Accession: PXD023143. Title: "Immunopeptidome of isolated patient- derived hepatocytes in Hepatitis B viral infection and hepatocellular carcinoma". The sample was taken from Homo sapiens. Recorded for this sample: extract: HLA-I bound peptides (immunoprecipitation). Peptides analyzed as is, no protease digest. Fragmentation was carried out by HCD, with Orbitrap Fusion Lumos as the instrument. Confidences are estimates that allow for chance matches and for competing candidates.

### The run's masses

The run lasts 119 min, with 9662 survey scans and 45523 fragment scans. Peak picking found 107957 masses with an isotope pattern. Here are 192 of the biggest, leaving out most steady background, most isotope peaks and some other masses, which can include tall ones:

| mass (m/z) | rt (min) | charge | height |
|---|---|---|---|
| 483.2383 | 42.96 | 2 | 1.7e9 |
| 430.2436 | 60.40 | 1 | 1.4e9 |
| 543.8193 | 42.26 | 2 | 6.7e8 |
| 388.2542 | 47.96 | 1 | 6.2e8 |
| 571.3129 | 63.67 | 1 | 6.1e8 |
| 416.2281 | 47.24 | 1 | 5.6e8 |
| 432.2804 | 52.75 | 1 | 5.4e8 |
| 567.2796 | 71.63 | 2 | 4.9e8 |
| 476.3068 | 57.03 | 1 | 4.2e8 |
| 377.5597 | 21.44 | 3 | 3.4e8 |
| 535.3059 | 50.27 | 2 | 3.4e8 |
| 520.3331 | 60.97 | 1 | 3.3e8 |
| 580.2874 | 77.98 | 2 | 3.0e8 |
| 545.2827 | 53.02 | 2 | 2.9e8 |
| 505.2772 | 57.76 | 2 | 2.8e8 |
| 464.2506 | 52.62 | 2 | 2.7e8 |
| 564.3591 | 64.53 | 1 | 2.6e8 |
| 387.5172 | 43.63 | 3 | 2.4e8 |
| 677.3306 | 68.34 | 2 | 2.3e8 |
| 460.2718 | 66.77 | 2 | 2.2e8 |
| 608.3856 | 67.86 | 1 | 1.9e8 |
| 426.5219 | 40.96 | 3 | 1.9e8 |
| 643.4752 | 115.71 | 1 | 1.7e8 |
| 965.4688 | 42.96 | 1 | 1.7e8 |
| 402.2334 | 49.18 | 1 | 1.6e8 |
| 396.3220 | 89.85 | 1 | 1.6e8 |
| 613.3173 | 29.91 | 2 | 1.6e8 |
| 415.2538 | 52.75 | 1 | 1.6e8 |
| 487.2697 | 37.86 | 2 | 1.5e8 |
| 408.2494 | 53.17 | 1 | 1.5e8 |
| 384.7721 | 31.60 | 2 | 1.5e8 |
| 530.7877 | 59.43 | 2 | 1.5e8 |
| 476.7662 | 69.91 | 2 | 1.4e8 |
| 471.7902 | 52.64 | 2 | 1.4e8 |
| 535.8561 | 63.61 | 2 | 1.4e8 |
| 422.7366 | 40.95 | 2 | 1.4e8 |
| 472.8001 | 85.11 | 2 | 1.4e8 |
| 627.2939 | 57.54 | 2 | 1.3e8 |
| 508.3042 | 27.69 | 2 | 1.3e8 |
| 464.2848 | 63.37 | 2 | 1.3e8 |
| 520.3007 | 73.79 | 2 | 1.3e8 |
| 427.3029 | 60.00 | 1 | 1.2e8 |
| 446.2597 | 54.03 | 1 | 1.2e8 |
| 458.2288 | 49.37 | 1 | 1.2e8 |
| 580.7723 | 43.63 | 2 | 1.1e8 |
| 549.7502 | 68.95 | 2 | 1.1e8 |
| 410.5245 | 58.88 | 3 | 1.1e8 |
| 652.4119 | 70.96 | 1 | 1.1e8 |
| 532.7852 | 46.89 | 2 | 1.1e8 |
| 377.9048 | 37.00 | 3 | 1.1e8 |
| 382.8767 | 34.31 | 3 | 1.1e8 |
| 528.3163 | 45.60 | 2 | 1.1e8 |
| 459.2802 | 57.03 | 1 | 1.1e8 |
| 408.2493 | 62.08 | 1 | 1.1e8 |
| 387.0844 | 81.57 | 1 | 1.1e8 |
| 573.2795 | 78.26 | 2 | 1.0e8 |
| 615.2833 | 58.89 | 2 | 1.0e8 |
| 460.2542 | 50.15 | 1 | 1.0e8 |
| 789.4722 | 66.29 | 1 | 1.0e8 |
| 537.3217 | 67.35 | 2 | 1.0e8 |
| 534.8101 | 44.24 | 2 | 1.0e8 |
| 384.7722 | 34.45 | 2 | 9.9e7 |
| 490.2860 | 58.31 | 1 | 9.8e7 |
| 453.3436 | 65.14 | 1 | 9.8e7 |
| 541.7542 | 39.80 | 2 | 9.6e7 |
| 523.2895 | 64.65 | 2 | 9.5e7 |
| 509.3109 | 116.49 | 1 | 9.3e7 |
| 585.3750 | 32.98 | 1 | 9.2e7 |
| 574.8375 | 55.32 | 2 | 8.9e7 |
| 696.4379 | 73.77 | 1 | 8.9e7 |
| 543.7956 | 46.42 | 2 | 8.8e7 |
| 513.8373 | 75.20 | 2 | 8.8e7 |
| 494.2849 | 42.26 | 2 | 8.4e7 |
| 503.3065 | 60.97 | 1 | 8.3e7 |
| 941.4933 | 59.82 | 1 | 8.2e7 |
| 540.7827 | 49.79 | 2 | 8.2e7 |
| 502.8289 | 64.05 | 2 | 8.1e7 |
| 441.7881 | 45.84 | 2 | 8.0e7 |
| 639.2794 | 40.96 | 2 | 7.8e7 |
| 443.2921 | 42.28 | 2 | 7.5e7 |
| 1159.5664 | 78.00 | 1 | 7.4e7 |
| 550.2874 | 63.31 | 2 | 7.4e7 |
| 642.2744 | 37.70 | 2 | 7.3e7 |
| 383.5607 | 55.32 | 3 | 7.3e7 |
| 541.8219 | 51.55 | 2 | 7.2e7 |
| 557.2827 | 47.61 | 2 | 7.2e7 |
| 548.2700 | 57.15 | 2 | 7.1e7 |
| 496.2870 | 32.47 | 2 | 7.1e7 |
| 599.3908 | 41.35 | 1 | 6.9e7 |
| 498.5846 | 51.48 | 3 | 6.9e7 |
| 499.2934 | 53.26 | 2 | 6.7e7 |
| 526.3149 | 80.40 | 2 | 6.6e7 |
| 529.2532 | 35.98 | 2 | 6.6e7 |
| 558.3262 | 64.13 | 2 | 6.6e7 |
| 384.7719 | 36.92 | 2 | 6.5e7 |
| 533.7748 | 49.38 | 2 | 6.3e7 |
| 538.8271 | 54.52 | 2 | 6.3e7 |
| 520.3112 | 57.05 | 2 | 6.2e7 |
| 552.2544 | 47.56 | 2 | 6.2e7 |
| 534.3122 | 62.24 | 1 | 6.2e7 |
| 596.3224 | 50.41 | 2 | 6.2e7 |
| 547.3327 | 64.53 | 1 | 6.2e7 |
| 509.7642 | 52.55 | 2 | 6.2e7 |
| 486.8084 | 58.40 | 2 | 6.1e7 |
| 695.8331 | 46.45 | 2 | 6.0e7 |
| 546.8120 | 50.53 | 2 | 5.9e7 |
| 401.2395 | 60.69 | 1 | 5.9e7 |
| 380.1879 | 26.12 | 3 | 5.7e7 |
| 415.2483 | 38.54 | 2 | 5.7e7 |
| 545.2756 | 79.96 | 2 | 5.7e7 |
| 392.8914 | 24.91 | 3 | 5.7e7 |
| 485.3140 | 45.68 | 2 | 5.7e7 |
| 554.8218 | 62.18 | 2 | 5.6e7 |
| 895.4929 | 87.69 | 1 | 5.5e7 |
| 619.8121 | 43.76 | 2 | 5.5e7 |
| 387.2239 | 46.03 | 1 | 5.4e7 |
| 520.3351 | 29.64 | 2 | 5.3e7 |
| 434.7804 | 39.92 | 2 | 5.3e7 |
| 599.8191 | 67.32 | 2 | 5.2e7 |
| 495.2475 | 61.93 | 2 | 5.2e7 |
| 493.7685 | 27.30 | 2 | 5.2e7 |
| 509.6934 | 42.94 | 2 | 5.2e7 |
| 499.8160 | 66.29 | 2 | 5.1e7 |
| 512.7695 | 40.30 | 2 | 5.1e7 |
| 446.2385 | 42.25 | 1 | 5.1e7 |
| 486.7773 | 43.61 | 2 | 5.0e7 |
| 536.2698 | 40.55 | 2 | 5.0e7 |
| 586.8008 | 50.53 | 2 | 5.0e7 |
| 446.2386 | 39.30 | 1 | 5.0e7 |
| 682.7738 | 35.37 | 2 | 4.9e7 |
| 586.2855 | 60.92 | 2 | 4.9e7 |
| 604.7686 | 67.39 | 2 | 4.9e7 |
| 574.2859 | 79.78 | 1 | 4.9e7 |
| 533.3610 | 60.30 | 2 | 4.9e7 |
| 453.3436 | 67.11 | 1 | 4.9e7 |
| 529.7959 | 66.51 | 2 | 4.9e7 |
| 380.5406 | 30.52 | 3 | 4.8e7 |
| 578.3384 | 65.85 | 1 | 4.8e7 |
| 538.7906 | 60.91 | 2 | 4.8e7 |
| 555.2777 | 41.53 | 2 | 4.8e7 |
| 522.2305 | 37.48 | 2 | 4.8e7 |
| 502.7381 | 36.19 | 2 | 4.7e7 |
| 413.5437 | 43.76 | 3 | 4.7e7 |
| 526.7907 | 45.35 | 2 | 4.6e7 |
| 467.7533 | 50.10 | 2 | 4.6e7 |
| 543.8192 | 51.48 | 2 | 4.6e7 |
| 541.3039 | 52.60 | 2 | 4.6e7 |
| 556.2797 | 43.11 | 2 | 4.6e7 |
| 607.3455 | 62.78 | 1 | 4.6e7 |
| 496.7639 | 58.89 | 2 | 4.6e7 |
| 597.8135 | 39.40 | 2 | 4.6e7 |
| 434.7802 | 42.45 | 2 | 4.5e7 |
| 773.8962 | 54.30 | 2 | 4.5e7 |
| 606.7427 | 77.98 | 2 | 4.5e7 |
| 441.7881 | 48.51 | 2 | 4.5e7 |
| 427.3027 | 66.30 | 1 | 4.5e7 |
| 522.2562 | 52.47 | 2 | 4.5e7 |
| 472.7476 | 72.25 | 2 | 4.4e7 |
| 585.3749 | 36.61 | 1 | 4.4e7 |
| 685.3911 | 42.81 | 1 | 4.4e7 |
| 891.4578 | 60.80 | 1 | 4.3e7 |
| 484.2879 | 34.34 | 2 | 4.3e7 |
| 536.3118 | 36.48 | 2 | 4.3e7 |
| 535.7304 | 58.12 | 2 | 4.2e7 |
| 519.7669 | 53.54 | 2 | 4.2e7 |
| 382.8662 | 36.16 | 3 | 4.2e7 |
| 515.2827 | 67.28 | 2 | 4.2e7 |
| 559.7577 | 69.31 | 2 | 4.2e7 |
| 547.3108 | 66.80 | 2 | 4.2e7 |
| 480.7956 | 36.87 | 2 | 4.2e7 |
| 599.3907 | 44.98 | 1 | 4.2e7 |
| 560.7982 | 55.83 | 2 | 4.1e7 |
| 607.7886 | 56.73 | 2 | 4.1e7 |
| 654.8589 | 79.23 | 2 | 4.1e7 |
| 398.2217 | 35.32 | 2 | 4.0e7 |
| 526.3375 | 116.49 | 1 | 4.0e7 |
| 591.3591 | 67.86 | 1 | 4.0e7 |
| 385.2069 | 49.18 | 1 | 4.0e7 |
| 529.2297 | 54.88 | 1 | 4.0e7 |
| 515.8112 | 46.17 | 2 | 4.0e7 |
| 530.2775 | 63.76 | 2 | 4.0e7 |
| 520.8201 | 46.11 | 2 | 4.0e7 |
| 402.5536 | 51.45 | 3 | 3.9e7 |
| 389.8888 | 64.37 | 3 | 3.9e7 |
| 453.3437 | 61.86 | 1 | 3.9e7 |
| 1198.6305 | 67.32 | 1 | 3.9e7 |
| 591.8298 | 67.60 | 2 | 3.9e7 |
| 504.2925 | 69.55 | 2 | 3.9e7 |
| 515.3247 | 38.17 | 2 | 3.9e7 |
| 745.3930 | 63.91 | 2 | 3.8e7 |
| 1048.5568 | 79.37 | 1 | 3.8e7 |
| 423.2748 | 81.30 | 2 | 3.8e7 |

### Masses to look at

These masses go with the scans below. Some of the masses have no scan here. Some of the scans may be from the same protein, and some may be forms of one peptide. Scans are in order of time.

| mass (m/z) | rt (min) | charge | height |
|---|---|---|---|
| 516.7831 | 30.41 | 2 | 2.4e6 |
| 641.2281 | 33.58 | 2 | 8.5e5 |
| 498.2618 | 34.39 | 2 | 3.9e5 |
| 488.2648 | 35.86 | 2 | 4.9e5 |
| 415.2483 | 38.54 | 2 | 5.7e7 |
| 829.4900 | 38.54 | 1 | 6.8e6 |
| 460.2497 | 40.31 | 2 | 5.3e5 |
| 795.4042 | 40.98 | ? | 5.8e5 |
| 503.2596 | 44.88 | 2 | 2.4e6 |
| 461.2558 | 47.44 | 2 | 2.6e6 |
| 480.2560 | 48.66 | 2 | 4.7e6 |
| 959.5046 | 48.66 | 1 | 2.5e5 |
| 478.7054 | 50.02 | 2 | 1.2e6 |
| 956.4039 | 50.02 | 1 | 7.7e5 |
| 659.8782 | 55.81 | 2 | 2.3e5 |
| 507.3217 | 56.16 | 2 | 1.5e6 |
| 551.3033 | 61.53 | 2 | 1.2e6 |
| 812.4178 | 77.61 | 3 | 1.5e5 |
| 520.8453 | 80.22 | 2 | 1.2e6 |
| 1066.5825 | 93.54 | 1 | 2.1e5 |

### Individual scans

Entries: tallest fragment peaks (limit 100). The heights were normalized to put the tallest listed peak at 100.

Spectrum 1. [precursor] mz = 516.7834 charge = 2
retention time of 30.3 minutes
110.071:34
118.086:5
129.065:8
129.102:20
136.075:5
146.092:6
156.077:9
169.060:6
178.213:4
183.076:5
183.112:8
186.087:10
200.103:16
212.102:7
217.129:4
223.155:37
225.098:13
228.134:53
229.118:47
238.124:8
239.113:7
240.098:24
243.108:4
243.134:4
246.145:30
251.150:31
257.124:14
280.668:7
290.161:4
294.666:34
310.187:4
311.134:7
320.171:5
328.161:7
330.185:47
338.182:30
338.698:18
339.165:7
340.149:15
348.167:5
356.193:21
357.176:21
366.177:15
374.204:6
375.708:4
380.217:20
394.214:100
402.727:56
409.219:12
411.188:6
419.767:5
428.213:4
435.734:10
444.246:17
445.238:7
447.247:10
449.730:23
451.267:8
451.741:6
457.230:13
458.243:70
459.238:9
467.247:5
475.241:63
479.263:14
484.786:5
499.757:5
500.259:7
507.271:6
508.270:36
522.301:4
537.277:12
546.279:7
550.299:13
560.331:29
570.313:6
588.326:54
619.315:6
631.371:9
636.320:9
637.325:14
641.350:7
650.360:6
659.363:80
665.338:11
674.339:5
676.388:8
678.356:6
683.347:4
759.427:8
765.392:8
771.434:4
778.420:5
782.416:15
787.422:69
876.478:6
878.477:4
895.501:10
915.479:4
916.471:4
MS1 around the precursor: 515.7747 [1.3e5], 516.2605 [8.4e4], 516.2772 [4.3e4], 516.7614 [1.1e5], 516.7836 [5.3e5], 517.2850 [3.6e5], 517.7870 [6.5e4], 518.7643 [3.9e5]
Peptide: HISHIAQQV (prob. 0.99)
From: Cyclic AMP-dependent transcription factor ATF-1 (ATF1, P18846)
Fragment annotation: b7 2+ at 394.214, b6 at 659.363, b8 2+ at 458.243, b7 at 787.422, b4 at 475.241, b5 at 588.326, y2-H2O at 228.134, y2-NH3 at 229.118, b6 2+ at 330.185, a2 at 223.155, parent-NH3 2+ at 508.270, b5 2+ at 294.666, imm. H at 110.071, b2 at 251.150, b3 at 338.182, y2 at 246.145, a5 at 560.331, b8-NH3 2+ at 449.730, y3-NH3 at 357.176, y3-H2O at 356.193, int AQ at 200.103, y7 at 782.416, int QQ at 257.124, int SH at 225.098, b4-H2O at 457.230, int SHIA at 409.219, a4 at 447.247, y8 at 895.501, a6 at 631.371, int ISHI at 451.267, y7-NH3 at 765.392, a7 at 759.427, b4 2+ at 238.124, b6-H2O at 641.350, int AQQ at 328.161, y4 at 445.238, y3 at 374.204, b5-H2O at 570.313, y6-NH3 at 678.356, y1 at 118.086, b3-H2O at 320.171, y4-NH3 at 428.213, y8-NH3 at 878.477, b8 at 915.479, a3 at 310.187

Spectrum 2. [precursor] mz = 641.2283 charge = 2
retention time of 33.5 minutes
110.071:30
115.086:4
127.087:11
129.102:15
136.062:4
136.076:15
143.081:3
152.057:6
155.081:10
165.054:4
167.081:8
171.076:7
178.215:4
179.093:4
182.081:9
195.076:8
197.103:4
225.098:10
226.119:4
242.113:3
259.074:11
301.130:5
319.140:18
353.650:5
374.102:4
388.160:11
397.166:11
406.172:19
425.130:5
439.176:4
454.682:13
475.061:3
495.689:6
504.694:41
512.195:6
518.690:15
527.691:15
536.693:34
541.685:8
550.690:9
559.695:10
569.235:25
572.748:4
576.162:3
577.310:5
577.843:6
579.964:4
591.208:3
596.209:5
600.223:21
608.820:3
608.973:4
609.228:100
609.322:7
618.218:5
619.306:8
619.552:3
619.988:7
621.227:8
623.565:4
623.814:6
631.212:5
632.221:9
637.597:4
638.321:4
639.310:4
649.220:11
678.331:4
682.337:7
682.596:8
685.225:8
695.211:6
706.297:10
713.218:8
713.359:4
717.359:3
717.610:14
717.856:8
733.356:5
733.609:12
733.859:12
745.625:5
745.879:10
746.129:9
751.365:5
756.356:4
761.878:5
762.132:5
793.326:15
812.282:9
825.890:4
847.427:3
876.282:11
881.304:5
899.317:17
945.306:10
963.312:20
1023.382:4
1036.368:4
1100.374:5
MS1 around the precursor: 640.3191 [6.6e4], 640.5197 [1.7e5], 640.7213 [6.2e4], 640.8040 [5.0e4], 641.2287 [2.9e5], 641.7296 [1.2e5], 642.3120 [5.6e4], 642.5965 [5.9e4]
Peptide: (pyro)-QM(ox)DDSHYSHY (prob. 0.99)
From: Dedicator of cytokinesis protein 5 (DOCK5, Q9H7D0)
Fragment annotation: parent-CH4SO 2+ at 609.228, imm. H at 110.071, y4 at 569.235, b8 at 963.312, y3 at 406.172, y2 at 319.140, b8-CH4SO at 899.317, imm. Y at 136.076, y6 at 793.326, y7 2+ at 454.682, y6 2+ at 397.166, y3-H2O at 388.160, b2 at 259.074, b7 at 876.282, b6-CH4SO at 649.220, y5 at 706.297, b8-H2O at 945.306, b9 2+ at 550.690, parent-H2O 2+ at 632.221, y1 at 182.081, b7-CH4SO at 812.282, b9-H2O 2+ at 541.685, b2-CH4SO at 195.076, b6 at 713.218, a6 at 685.225, y8 2+ at 512.195, b6-H2O at 695.211, y5 2+ at 353.650, b4-CH4SO at 425.130, b9 at 1100.374, y2-H2O at 301.130, y8 at 1023.382, b3 at 374.102, b9-CH4SO at 1036.368, b5 at 576.162

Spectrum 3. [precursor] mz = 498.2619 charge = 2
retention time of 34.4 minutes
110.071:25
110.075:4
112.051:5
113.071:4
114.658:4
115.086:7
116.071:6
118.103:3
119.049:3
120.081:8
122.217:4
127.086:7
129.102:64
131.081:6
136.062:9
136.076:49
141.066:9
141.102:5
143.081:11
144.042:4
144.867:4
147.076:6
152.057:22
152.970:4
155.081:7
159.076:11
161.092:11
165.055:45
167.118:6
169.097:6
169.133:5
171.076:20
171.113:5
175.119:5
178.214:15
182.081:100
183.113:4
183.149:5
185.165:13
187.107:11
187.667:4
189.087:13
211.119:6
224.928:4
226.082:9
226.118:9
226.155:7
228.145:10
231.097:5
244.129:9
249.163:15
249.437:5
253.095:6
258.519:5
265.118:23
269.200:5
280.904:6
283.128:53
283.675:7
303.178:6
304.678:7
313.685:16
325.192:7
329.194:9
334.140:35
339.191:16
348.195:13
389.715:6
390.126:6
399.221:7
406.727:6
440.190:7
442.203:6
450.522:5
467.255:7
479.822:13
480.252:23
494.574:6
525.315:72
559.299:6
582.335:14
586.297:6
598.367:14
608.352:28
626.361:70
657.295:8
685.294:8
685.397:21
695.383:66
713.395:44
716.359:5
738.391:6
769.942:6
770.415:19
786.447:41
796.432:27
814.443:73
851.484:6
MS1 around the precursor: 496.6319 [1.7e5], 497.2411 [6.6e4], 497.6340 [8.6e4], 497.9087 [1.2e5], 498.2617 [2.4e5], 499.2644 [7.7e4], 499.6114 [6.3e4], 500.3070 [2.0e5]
Peptide: ARTPVTSTY (prob. 0.99)
From: Puromycin-sensitive aminopeptidase-like protein (NPEPPSL1, A6NEC2)
Fragment annotation: y1 at 182.081, b8 at 814.443, b5 at 525.315, b6 at 626.361, b7-H2O at 695.383, y2 at 283.128, imm. Y at 136.076, b7 at 713.395, a8 at 786.447, b6-H2O at 608.352, b8-H2O at 796.432, y2-H2O at 265.118, a7 at 685.397, int TS-H2O at 171.076, b6 2+ at 313.685, a6 at 598.367, int TS at 189.087, b7-H2O 2+ at 348.195, int TS-CO at 161.092, b2 at 228.145, b3 at 329.194, int TPVT at 399.221, b6-H2O 2+ at 304.678, b2-NH3 at 211.119

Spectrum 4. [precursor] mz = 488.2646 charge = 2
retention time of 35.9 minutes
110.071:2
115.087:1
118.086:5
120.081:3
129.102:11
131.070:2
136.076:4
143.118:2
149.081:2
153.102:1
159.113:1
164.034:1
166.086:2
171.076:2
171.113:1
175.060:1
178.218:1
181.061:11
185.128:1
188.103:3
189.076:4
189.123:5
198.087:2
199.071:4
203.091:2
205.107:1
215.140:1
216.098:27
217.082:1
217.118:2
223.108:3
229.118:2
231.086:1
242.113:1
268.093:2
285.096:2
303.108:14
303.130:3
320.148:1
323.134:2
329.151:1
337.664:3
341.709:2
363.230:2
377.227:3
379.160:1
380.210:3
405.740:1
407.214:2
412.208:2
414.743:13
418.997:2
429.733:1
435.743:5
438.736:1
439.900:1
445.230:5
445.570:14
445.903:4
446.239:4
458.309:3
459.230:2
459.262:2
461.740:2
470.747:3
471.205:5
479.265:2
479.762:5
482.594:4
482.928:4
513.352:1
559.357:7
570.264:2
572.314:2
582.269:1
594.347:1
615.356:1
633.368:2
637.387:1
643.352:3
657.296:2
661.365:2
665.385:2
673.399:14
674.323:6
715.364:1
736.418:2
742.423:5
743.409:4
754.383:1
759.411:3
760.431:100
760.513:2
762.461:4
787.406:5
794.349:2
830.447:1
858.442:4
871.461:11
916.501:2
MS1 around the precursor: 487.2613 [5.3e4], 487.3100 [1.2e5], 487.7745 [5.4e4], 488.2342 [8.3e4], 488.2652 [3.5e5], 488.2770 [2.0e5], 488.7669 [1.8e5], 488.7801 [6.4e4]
Peptide: SQSNTRIAV (prob. 0.99)
From: C-type lectin domain family 7 member A (CLEC7A, Q9BXN2)
Fragment annotation: y7 at 760.431, b2 at 216.098, y6 at 673.399, y8-NH3 at 871.461, y5 at 559.357, b6 at 674.323, y2 at 189.123, y1 at 118.086, b7 at 787.406, y7-H2O at 742.423, y8-H2O 2+ at 435.743, b2-NH3 at 199.071, b8 at 858.442, y7-NH3 at 743.409, b6 2+ at 337.664, y4 at 458.309, b3 at 303.130, a7 at 759.411, a2 at 188.103, b2-H2O at 198.087, int SNTR at 459.230, b6-NH3 at 657.296, y2-H2O at 171.113, a8 at 830.447, int IA at 185.128, b6-NH3 2+ at 329.151

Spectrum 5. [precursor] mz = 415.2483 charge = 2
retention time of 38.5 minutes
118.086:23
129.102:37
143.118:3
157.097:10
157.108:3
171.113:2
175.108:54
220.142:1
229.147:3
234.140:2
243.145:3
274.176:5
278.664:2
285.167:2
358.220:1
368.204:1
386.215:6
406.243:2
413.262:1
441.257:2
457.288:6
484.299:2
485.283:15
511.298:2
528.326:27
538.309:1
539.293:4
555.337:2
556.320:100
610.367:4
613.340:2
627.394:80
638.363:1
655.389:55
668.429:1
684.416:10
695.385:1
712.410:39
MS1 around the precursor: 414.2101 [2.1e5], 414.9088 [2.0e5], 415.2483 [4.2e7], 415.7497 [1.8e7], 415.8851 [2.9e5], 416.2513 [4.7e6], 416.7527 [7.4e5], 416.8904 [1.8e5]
Peptide: RQTVAVGV (prob. 0.99)
From: Elongation factor 1-alpha 1 (EEF1A1, P68104) (or a close relative)
Fragment annotation: b5 at 556.320, a6 at 627.394, b6 at 655.389, y2 at 175.108, b7 at 712.410, a5 at 528.326, y1 at 118.086, b4 at 485.283, y2-H2O at 157.097, a7 at 684.416, a4 at 457.288, b3 at 386.215, y3 at 274.176, b5-NH3 at 539.293, int VA-CO at 143.118, b4 2+ at 243.145, b5 2+ at 278.664, parent-H2O 2+ at 406.243, int VA at 171.113, b2 at 285.167, b4-H2O 2+ at 234.140, b6-NH3 at 638.363, b7-NH3 at 695.385, a3 at 358.220, b5-H2O at 538.309, b3-H2O at 368.204

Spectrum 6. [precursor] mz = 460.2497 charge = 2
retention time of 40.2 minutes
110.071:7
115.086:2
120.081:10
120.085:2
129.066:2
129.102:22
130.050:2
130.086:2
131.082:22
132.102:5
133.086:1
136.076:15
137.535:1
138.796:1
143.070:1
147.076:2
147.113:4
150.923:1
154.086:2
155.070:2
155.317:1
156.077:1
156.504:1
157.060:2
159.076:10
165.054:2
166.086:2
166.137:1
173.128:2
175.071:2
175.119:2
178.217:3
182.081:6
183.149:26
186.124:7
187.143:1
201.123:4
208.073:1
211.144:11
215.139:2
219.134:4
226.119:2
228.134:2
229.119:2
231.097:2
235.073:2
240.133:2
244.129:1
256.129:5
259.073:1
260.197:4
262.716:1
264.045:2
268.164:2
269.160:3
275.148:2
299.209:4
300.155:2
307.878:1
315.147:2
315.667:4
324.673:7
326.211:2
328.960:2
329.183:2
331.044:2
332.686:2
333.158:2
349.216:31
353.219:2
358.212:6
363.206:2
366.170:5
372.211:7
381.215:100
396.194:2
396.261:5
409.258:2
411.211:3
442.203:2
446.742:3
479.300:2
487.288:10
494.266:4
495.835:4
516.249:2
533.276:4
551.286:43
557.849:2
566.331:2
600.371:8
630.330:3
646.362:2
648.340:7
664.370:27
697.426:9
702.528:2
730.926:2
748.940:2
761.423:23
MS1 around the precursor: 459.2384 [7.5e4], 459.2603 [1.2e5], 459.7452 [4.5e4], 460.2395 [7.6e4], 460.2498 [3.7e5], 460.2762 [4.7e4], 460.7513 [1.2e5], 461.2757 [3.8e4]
Peptide: SAPLGKM(ox)SL (prob. 0.99)
From: Putative monooxygenase p33MONOX (KIAA1191, Q96A73)
Fragment annotation: y7 2+ at 381.215, y5 at 551.286, y7-CH4SO 2+ at 349.216, y6 at 664.370, int PL-CO at 183.149, y7 at 761.423, a2 at 131.082, int PL at 211.144, b2 at 159.076, y5-CH4SO at 487.288, y7-CH4SO at 697.426, y6-CH4SO at 600.371, int GK at 186.124, y7-H2O 2+ at 372.211, b3 at 256.129, y1 at 132.102, int PLGK at 396.261, y3 at 366.170, int LGK at 299.209, y4 at 494.266, y2-H2O at 201.123, y5-H2O at 533.276, y2 at 219.134, int PLGKM(ox)S at 630.330, y6-H2O at 646.362, int GKM(ox) at 333.158, a3 at 228.134, int PLG at 268.164, y6 2+ at 332.686, int M(ox)S at 235.073

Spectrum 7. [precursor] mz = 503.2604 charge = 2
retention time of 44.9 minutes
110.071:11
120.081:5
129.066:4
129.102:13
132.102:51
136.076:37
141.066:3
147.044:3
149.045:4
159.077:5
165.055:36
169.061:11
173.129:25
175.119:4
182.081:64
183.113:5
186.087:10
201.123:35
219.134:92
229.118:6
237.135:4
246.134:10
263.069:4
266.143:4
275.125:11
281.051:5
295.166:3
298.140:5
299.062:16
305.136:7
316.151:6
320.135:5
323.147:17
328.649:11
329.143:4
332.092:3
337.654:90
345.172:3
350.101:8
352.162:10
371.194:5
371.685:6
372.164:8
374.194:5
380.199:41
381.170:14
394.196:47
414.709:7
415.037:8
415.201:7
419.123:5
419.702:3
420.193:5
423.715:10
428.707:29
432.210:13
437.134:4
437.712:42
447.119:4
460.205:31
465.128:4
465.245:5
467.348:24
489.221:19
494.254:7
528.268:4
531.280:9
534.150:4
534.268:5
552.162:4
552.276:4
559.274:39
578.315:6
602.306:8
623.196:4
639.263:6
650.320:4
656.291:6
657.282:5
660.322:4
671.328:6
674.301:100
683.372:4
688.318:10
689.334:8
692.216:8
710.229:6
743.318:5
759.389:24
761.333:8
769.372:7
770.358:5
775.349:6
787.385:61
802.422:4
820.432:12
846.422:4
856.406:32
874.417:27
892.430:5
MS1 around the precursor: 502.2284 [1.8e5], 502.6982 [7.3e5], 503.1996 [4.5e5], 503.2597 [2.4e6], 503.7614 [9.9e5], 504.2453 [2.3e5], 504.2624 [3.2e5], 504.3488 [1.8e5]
Peptide: GQHHVDLSL (prob. 0.99)
From: TBC1 domain family member 2A (TBC1D2, Q9BYX2)
Fragment annotation: b6 at 674.301, y2 at 219.134, b6 2+ at 337.654, b7 at 787.385, y1 at 132.102, b7 2+ at 394.196, b8 2+ at 437.712, b5 at 559.274, y2-H2O at 201.123, b8-H2O at 856.406, b4 at 460.205, b8-H2O 2+ at 428.707, b8 at 874.417, a7 at 759.389, int HHVD at 489.221, b3 at 323.147, a4 at 432.210, y7 at 820.432, b2-NH3 at 169.061, imm. H at 110.071, int HH at 275.125, b6-H2O 2+ at 328.649, int HVD at 352.162, b2 at 186.087, a5 at 531.280, b3-H2O at 305.136, parent-H2O 2+ at 494.254, b7-H2O at 769.372, b6-H2O at 656.291, int DLS at 316.151, int DL at 229.118, int HVDL at 465.245, int DLS-H2O at 298.140, b7-NH3 at 770.358, int HHV at 374.194, y7-H2O at 802.422, y6 at 683.372, a8 at 846.422, b6-NH3 2+ at 329.143, int HV at 237.135

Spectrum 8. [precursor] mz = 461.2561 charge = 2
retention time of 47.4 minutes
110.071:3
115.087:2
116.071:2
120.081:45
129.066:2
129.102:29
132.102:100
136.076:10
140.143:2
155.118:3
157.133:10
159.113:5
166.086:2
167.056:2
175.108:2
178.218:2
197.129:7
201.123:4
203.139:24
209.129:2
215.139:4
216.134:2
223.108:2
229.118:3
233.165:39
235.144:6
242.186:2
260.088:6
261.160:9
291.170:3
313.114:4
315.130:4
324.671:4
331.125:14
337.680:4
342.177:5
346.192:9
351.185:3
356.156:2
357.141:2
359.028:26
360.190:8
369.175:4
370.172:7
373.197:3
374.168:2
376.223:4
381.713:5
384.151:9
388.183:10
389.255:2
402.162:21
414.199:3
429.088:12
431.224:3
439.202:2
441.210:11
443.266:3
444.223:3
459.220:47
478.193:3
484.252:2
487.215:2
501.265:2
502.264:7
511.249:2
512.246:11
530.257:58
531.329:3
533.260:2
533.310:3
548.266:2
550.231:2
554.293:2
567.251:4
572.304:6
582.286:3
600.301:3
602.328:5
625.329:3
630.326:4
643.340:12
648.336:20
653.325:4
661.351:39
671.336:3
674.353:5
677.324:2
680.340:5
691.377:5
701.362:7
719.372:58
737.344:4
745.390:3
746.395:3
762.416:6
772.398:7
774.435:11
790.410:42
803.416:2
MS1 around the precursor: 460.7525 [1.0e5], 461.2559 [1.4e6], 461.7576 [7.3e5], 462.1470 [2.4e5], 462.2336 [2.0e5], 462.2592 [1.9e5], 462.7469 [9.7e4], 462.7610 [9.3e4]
Peptide: FLKSGDAAI (prob. 0.99)
From: Elongation factor 1-alpha 1 (EEF1A1, P68104) (or a close relative)
Fragment annotation: y1 at 132.102, b7 at 719.372, imm. F at 120.081, b8 at 790.410, a2 at 233.165, y7 at 661.351, y2 at 203.139, b6 at 648.336, int SGDA at 331.125, y7-H2O at 643.340, y8 at 774.435, int KSGD at 388.183, b2 at 261.160, b7 2+ at 360.190, b7-H2O at 701.362, b8-H2O at 772.398, int SGD at 260.088, a8 at 762.416, a7 at 691.377, b6-H2O at 630.326, b6 2+ at 324.671, int GDAA at 315.130, b5 at 533.310, b7-H2O 2+ at 351.185, int KS at 216.134, int LK at 242.186, b3 at 389.255, y6 at 533.260

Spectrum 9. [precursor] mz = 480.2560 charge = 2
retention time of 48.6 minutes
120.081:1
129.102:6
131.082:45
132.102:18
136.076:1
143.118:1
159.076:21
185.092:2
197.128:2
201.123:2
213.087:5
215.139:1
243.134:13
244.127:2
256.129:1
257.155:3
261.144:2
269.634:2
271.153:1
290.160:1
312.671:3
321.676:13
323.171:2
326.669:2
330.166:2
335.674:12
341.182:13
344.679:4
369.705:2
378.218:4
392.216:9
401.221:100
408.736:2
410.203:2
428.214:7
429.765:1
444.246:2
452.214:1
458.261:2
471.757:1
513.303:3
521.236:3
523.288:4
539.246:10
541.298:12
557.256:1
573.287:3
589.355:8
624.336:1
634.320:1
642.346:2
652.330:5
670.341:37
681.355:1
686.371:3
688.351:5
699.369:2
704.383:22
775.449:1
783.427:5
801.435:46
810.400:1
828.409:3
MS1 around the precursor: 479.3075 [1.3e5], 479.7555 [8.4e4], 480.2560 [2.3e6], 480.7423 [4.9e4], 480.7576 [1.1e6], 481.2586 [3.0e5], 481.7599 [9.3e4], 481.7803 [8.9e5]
Peptide: SAPDKSLEL (prob. 0.99)
From: General transcription factor 3C polypeptide 6 (GTF3C6, Q969F1)
Fragment annotation: y7 2+ at 401.221, y7 at 801.435, a2 at 131.082, int PDKSLE at 670.341, y6 at 704.383, b2 at 159.076, y1 at 132.102, b7-H2O 2+ at 341.182, y2-H2O at 243.134, int PDKSL at 541.298, y7-H2O 2+ at 392.216, y5 at 589.355, int PDKS at 428.214, y7-H2O at 783.427, int PD at 213.087, b8 at 828.409, y6-H2O at 686.371, y2 at 261.144, int KSLE at 458.261, int PD-CO at 185.092, int SLE at 330.166, int DKSL at 444.246, int DK at 244.127, b7 at 699.369, int SL at 201.123, b7-H2O at 681.355, b3 at 256.129, b8-H2O at 810.400

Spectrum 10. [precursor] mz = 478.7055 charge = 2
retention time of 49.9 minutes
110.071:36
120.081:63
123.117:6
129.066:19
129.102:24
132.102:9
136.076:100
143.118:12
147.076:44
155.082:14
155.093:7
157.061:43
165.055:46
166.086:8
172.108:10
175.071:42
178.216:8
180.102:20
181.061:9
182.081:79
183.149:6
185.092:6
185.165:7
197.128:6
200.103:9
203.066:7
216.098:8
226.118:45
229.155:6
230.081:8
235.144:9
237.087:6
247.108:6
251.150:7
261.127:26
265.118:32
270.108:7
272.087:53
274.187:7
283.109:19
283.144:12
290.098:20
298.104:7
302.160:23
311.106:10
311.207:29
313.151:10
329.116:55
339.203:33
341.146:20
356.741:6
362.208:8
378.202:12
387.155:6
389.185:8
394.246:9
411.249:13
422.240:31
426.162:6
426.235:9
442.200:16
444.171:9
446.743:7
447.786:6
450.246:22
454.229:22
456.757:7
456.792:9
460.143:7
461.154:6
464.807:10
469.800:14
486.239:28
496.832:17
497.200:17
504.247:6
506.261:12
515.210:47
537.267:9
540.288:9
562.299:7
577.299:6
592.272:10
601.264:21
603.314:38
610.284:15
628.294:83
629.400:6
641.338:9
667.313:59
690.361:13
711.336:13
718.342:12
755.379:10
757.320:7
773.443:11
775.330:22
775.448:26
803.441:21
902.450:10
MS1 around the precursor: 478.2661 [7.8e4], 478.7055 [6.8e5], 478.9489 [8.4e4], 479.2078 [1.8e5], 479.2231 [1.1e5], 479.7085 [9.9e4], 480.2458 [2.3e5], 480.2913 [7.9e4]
Peptide: SSDPGALM(ox)Y (prob. 0.99)
From: Neutrophil collagenase (MMP8, P22894)
Fragment annotation: imm. Y at 136.076, b7 at 628.294, y1 at 182.081, y6 at 667.313, y2 at 329.116, b3-H2O at 272.087, b6 at 515.210, int PGA at 226.118, a2 at 147.076, b2-H2O at 157.061, b2 at 175.071, y6-CH4SO at 603.314, int PGAL at 339.203, y2-CH4SO at 265.118, int PGALM(ox) at 486.239, b8 at 775.330, b3 at 290.098, int DPGA at 341.146, b6-H2O at 497.200, y3 at 442.200, b7-H2O at 610.284, y3-CH4SO at 378.202, y5-CH4SO at 506.261, y7-CH4SO at 718.342, y2-H2O at 311.106, b5 at 444.171, int GALM(ox) at 389.185, b8-H2O at 757.320, int DPG at 270.108, b4 at 387.155, b5-H2O at 426.162

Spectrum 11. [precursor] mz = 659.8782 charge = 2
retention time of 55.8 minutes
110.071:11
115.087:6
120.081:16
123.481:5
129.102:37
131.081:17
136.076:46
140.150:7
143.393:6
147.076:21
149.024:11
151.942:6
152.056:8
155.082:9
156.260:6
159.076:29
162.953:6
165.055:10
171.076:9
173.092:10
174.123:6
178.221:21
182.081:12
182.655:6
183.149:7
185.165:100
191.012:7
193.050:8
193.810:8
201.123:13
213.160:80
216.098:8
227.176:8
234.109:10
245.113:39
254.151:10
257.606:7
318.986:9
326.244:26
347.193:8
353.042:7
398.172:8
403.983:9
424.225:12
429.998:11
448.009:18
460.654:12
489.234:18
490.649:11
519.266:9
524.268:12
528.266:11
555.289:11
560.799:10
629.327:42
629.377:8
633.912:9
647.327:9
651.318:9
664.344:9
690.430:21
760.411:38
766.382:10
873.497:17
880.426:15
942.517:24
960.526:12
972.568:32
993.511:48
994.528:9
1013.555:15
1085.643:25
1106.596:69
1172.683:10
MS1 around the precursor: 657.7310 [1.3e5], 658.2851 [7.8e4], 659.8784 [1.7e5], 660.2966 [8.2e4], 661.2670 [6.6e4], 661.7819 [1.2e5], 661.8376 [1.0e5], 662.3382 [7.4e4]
Peptide: VIILNHPGQISAG (prob. 0.99)
From: Elongation factor 1-alpha 1 (EEF1A1, P68104) (or a close relative)
Fragment annotation: a2 at 185.165, b2 at 213.160, y11 at 1106.596, y10 at 993.511, y7 at 629.327, b9 at 972.568, int SA at 159.076, b3 at 326.244, b10 at 1085.643, b6 at 690.430, y2 at 147.076, int SA-CO at 131.081, y9 at 880.426, int IS at 201.123, imm. H at 110.071, y3 at 234.109, y8 at 766.382, b11 at 1172.683, int PG at 155.082, int II at 227.176, y3-H2O at 216.098, y4 at 347.193

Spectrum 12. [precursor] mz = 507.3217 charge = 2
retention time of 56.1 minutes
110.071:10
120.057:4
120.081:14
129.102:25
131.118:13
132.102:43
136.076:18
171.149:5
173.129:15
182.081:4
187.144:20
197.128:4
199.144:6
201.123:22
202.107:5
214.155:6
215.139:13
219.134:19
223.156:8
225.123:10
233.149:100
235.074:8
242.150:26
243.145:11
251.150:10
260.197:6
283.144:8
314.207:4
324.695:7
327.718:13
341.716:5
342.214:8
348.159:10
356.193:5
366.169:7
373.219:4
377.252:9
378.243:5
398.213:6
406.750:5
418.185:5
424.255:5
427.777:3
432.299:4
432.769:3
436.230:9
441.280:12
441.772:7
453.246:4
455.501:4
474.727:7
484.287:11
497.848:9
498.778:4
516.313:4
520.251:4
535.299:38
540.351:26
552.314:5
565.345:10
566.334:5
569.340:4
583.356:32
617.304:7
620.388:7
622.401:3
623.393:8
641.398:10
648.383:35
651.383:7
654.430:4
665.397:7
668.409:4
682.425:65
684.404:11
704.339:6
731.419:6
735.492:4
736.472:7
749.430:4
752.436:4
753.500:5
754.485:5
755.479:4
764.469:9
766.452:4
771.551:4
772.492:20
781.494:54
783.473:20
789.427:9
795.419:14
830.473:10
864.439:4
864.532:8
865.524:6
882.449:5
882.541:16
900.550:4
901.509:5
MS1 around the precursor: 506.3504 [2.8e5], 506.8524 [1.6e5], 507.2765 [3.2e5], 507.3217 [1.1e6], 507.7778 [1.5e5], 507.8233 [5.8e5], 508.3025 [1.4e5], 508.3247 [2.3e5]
Peptide: LQNKVVVTI (prob. 0.99)
From: RCC1 and BTB domain-containing protein 2 (RCBTB2, O95199)
Fragment annotation: y2 at 233.149, b6 at 682.425, b7 at 781.494, y1 at 132.102, b5 at 583.356, b2 at 242.150, int VT at 201.123, y7 at 772.492, b8 at 882.541, int VT-CO at 173.129, y2-H2O at 215.139, int NKVV at 441.280, int NK at 243.145, b4 at 484.287, b2-NH3 at 225.123, b5-H2O at 565.345, b7-NH3 at 764.469, b8-H2O at 864.532, int NKV at 342.214, b8 2+ at 441.772, b6-NH3 at 665.397, a2 at 214.155, int VV at 199.144, y7-H2O at 754.485, int VV-CO at 171.149, b3 at 356.193, b6 2+ at 341.716, a7 at 753.500, b5-NH3 at 566.334, y8 at 900.550, a6 at 654.430, y3-H2O at 314.207, b8-H2O 2+ at 432.769

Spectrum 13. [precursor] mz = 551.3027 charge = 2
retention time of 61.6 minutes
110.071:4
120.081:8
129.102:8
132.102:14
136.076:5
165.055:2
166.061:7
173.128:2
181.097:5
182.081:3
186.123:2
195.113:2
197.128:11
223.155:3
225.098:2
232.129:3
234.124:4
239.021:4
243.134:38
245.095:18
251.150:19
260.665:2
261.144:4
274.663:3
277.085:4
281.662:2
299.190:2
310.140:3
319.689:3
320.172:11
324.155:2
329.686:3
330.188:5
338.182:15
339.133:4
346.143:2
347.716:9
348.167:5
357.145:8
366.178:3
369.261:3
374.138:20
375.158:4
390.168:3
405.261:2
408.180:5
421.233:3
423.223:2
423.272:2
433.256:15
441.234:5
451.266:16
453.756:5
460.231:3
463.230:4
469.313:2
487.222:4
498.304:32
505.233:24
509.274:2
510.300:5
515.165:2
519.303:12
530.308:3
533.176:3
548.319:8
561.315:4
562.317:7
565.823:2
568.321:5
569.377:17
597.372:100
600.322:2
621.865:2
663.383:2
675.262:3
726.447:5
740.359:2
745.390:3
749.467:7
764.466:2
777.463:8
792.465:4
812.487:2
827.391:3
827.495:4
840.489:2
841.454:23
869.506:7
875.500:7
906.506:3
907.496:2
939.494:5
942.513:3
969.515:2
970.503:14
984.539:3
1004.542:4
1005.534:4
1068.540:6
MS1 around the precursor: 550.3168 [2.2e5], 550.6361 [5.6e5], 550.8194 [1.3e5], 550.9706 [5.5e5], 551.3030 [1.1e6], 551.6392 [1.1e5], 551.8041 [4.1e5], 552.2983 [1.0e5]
Peptide: RLVEVPM(ox)EL (prob. 0.99)
From: Leucine-rich repeat and calponin homology domain-containing protein 1 (LRCH1, Q9Y2L9)
Fragment annotation: b5 at 597.372, y2-H2O at 243.134, b4 at 498.304, y4 at 505.233, b7 at 841.454, int PM(ox)E at 374.138, a5 at 569.377, y1 at 132.102, b8 at 970.503, parent-CH4SO 2+ at 519.303, b6 2+ at 347.716, b7-CH4SO at 777.463, y4-CH4SO at 441.234, y3 at 408.180, y4-H2O at 487.222, y2 at 261.144, b7 2+ at 421.233, b8-CH4SO at 906.506, y3-H2O at 390.168, a8 at 942.513, b3 at 369.261, b5 2+ at 299.190

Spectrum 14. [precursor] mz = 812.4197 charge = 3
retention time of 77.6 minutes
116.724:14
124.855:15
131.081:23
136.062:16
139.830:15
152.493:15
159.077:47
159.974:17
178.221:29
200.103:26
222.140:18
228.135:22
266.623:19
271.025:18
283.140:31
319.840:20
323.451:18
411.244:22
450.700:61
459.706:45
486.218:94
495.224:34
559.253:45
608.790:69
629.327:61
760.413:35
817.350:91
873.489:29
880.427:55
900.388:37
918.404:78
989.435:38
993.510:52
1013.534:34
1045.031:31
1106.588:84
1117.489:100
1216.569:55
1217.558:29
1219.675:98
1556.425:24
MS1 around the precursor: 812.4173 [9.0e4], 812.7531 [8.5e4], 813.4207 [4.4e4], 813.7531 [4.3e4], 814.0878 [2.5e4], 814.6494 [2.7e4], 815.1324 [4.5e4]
Against scan 11, this peptide measures about 1116.50 Da heavier. Shared peaks include that scan's y7, y9, y10 and y11.
Peptide: PPM(ox)EAAGFTAQVIILNHPGQISAG (prob. 0.90)
From: Elongation factor 1-alpha 1 (EEF1A1, P68104) (or a close relative)
Fragment annotation: b11 at 1117.489, y12 at 1219.675, b8 at 817.350, y11 at 1106.588, b9 at 918.404, y7 at 629.327, y9 at 880.427, b12 at 1216.569, y10 at 993.510, int SA at 159.077, b10 at 989.435, b9-H2O at 900.388, int PGQ at 283.140, b20 2+ at 1045.031, int AQ at 200.103, int SA-CO at 131.081, int QV at 228.135

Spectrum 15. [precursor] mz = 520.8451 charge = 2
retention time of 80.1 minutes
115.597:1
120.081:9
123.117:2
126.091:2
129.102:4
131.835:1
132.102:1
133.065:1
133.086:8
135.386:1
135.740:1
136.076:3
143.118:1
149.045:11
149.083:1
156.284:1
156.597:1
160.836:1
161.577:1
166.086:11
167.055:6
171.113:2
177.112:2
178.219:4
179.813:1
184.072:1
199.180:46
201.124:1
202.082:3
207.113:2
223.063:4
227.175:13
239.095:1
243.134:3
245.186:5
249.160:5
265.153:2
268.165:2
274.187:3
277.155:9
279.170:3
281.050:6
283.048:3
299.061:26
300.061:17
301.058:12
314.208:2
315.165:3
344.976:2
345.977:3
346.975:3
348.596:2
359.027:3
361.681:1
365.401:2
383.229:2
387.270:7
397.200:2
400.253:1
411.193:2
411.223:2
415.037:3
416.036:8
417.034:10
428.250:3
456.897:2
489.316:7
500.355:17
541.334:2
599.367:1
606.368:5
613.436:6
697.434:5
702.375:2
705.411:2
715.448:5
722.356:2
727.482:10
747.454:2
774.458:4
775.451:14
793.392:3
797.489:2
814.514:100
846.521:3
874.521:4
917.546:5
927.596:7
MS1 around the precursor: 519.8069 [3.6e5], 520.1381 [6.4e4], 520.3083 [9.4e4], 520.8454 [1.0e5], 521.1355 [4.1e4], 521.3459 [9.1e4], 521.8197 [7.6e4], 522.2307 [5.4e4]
Peptide: LISNILLRV (prob. 0.99)
From: TBC1 domain family member 2A (TBC1D2, Q9BYX2)
Fragment annotation: y7 at 814.514, a2 at 199.180, y4 at 500.355, b2 at 227.175, y6 at 727.482, y3 at 387.270, y8 at 927.596, y5 at 613.436, int SN at 202.082, int ISN at 315.165, b4 at 428.250, y2 at 274.187, b5 at 541.334, y7-NH3 at 797.489, b4-NH3 at 411.223, b3 at 314.208, a4 at 400.253, int IS at 201.124, int SN-H2O at 184.072

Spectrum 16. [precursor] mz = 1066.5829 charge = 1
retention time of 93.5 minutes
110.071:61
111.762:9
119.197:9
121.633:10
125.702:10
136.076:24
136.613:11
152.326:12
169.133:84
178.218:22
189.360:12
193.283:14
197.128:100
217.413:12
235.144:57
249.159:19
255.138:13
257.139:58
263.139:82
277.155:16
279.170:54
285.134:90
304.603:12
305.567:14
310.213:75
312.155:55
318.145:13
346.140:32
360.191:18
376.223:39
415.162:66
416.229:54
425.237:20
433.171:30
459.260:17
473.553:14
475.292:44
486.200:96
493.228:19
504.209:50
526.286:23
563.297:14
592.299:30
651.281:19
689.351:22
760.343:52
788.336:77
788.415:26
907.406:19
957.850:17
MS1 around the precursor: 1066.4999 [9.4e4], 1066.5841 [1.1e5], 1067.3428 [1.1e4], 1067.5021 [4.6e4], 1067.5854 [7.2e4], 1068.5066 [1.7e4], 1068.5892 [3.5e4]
Peptide: VYLTDPVLF (prob. 0.99)
From: Adhesion G protein-coupled receptor L2 (ADGRL2, O95490)
Fragment annotation: b2 at 263.139, int PVL at 310.213, a2 at 235.144, int DPV at 312.155, y2 at 279.170, y4 at 475.292, b3 at 376.223, b5 at 592.299, b7 at 788.415, imm. Y at 136.076, b6 at 689.351, int DPVL at 425.237, int YLTD at 493.228, b4-H2O at 459.260

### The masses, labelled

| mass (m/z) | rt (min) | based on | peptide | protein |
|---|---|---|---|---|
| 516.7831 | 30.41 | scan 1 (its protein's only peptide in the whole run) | HISHIAQQV | ATF1 (rests on one peptide) |
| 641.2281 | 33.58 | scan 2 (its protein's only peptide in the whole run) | (pyro)-QM(ox)DDSHYSHY | DOCK5 (rests on one peptide) |
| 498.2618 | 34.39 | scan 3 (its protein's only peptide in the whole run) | ARTPVTSTY | NPEPPSL1 (rests on one peptide) |
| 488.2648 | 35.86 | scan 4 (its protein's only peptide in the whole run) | SQSNTRIAV | CLEC7A (rests on one peptide) |
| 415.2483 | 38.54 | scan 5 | RQTVAVGV | EEF1A1 (or a close relative) |
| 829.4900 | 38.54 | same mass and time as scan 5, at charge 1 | RQTVAVGV | EEF1A1 (or a close relative) |
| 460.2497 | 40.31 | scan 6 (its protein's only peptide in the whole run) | SAPLGKM(ox)SL | KIAA1191 (rests on one peptide) |
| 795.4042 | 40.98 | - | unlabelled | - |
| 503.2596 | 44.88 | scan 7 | GQHHVDLSL | TBC1D2 |
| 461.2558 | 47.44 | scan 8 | FLKSGDAAI | EEF1A1 (or a close relative) |
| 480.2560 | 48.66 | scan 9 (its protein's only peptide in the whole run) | SAPDKSLEL | GTF3C6 (rests on one peptide) |
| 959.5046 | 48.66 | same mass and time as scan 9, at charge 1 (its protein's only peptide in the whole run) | SAPDKSLEL | GTF3C6 (rests on one peptide) |
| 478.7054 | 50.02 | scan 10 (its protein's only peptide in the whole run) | SSDPGALM(ox)Y | MMP8 (rests on one peptide) |
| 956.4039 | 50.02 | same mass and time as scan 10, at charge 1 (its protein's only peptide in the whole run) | SSDPGALM(ox)Y | MMP8 (rests on one peptide) |
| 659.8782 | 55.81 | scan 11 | VIILNHPGQISAG | EEF1A1 (or a close relative) |
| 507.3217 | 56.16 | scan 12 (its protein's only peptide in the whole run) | LQNKVVVTI | RCBTB2 (rests on one peptide) |
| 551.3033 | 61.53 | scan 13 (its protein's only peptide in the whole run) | RLVEVPM(ox)EL | LRCH1 (rests on one peptide) |
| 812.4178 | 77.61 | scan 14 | PPM(ox)EAAGFTAQVIILNHPGQISAG | EEF1A1 (or a close relative) |
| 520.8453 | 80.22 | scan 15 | LISNILLRV | TBC1D2 |
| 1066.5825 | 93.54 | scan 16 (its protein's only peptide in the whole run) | VYLTDPVLF | ADGRL2 (rests on one peptide) |

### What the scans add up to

- Scans 5, 8, 11 and 14: 4 peptides of Elongation factor 1-alpha 1 (EEF1A1, P68104). These scans cover residues 333-356, 393-401 and 430-437 of its 462 residues. Each could also come from a close relative.
- Scans 7 and 15: 2 peptides of TBC1 domain family member 2A (TBC1D2, Q9BYX2). These scans cover residues 779-787 and 801-809 of its 928 residues.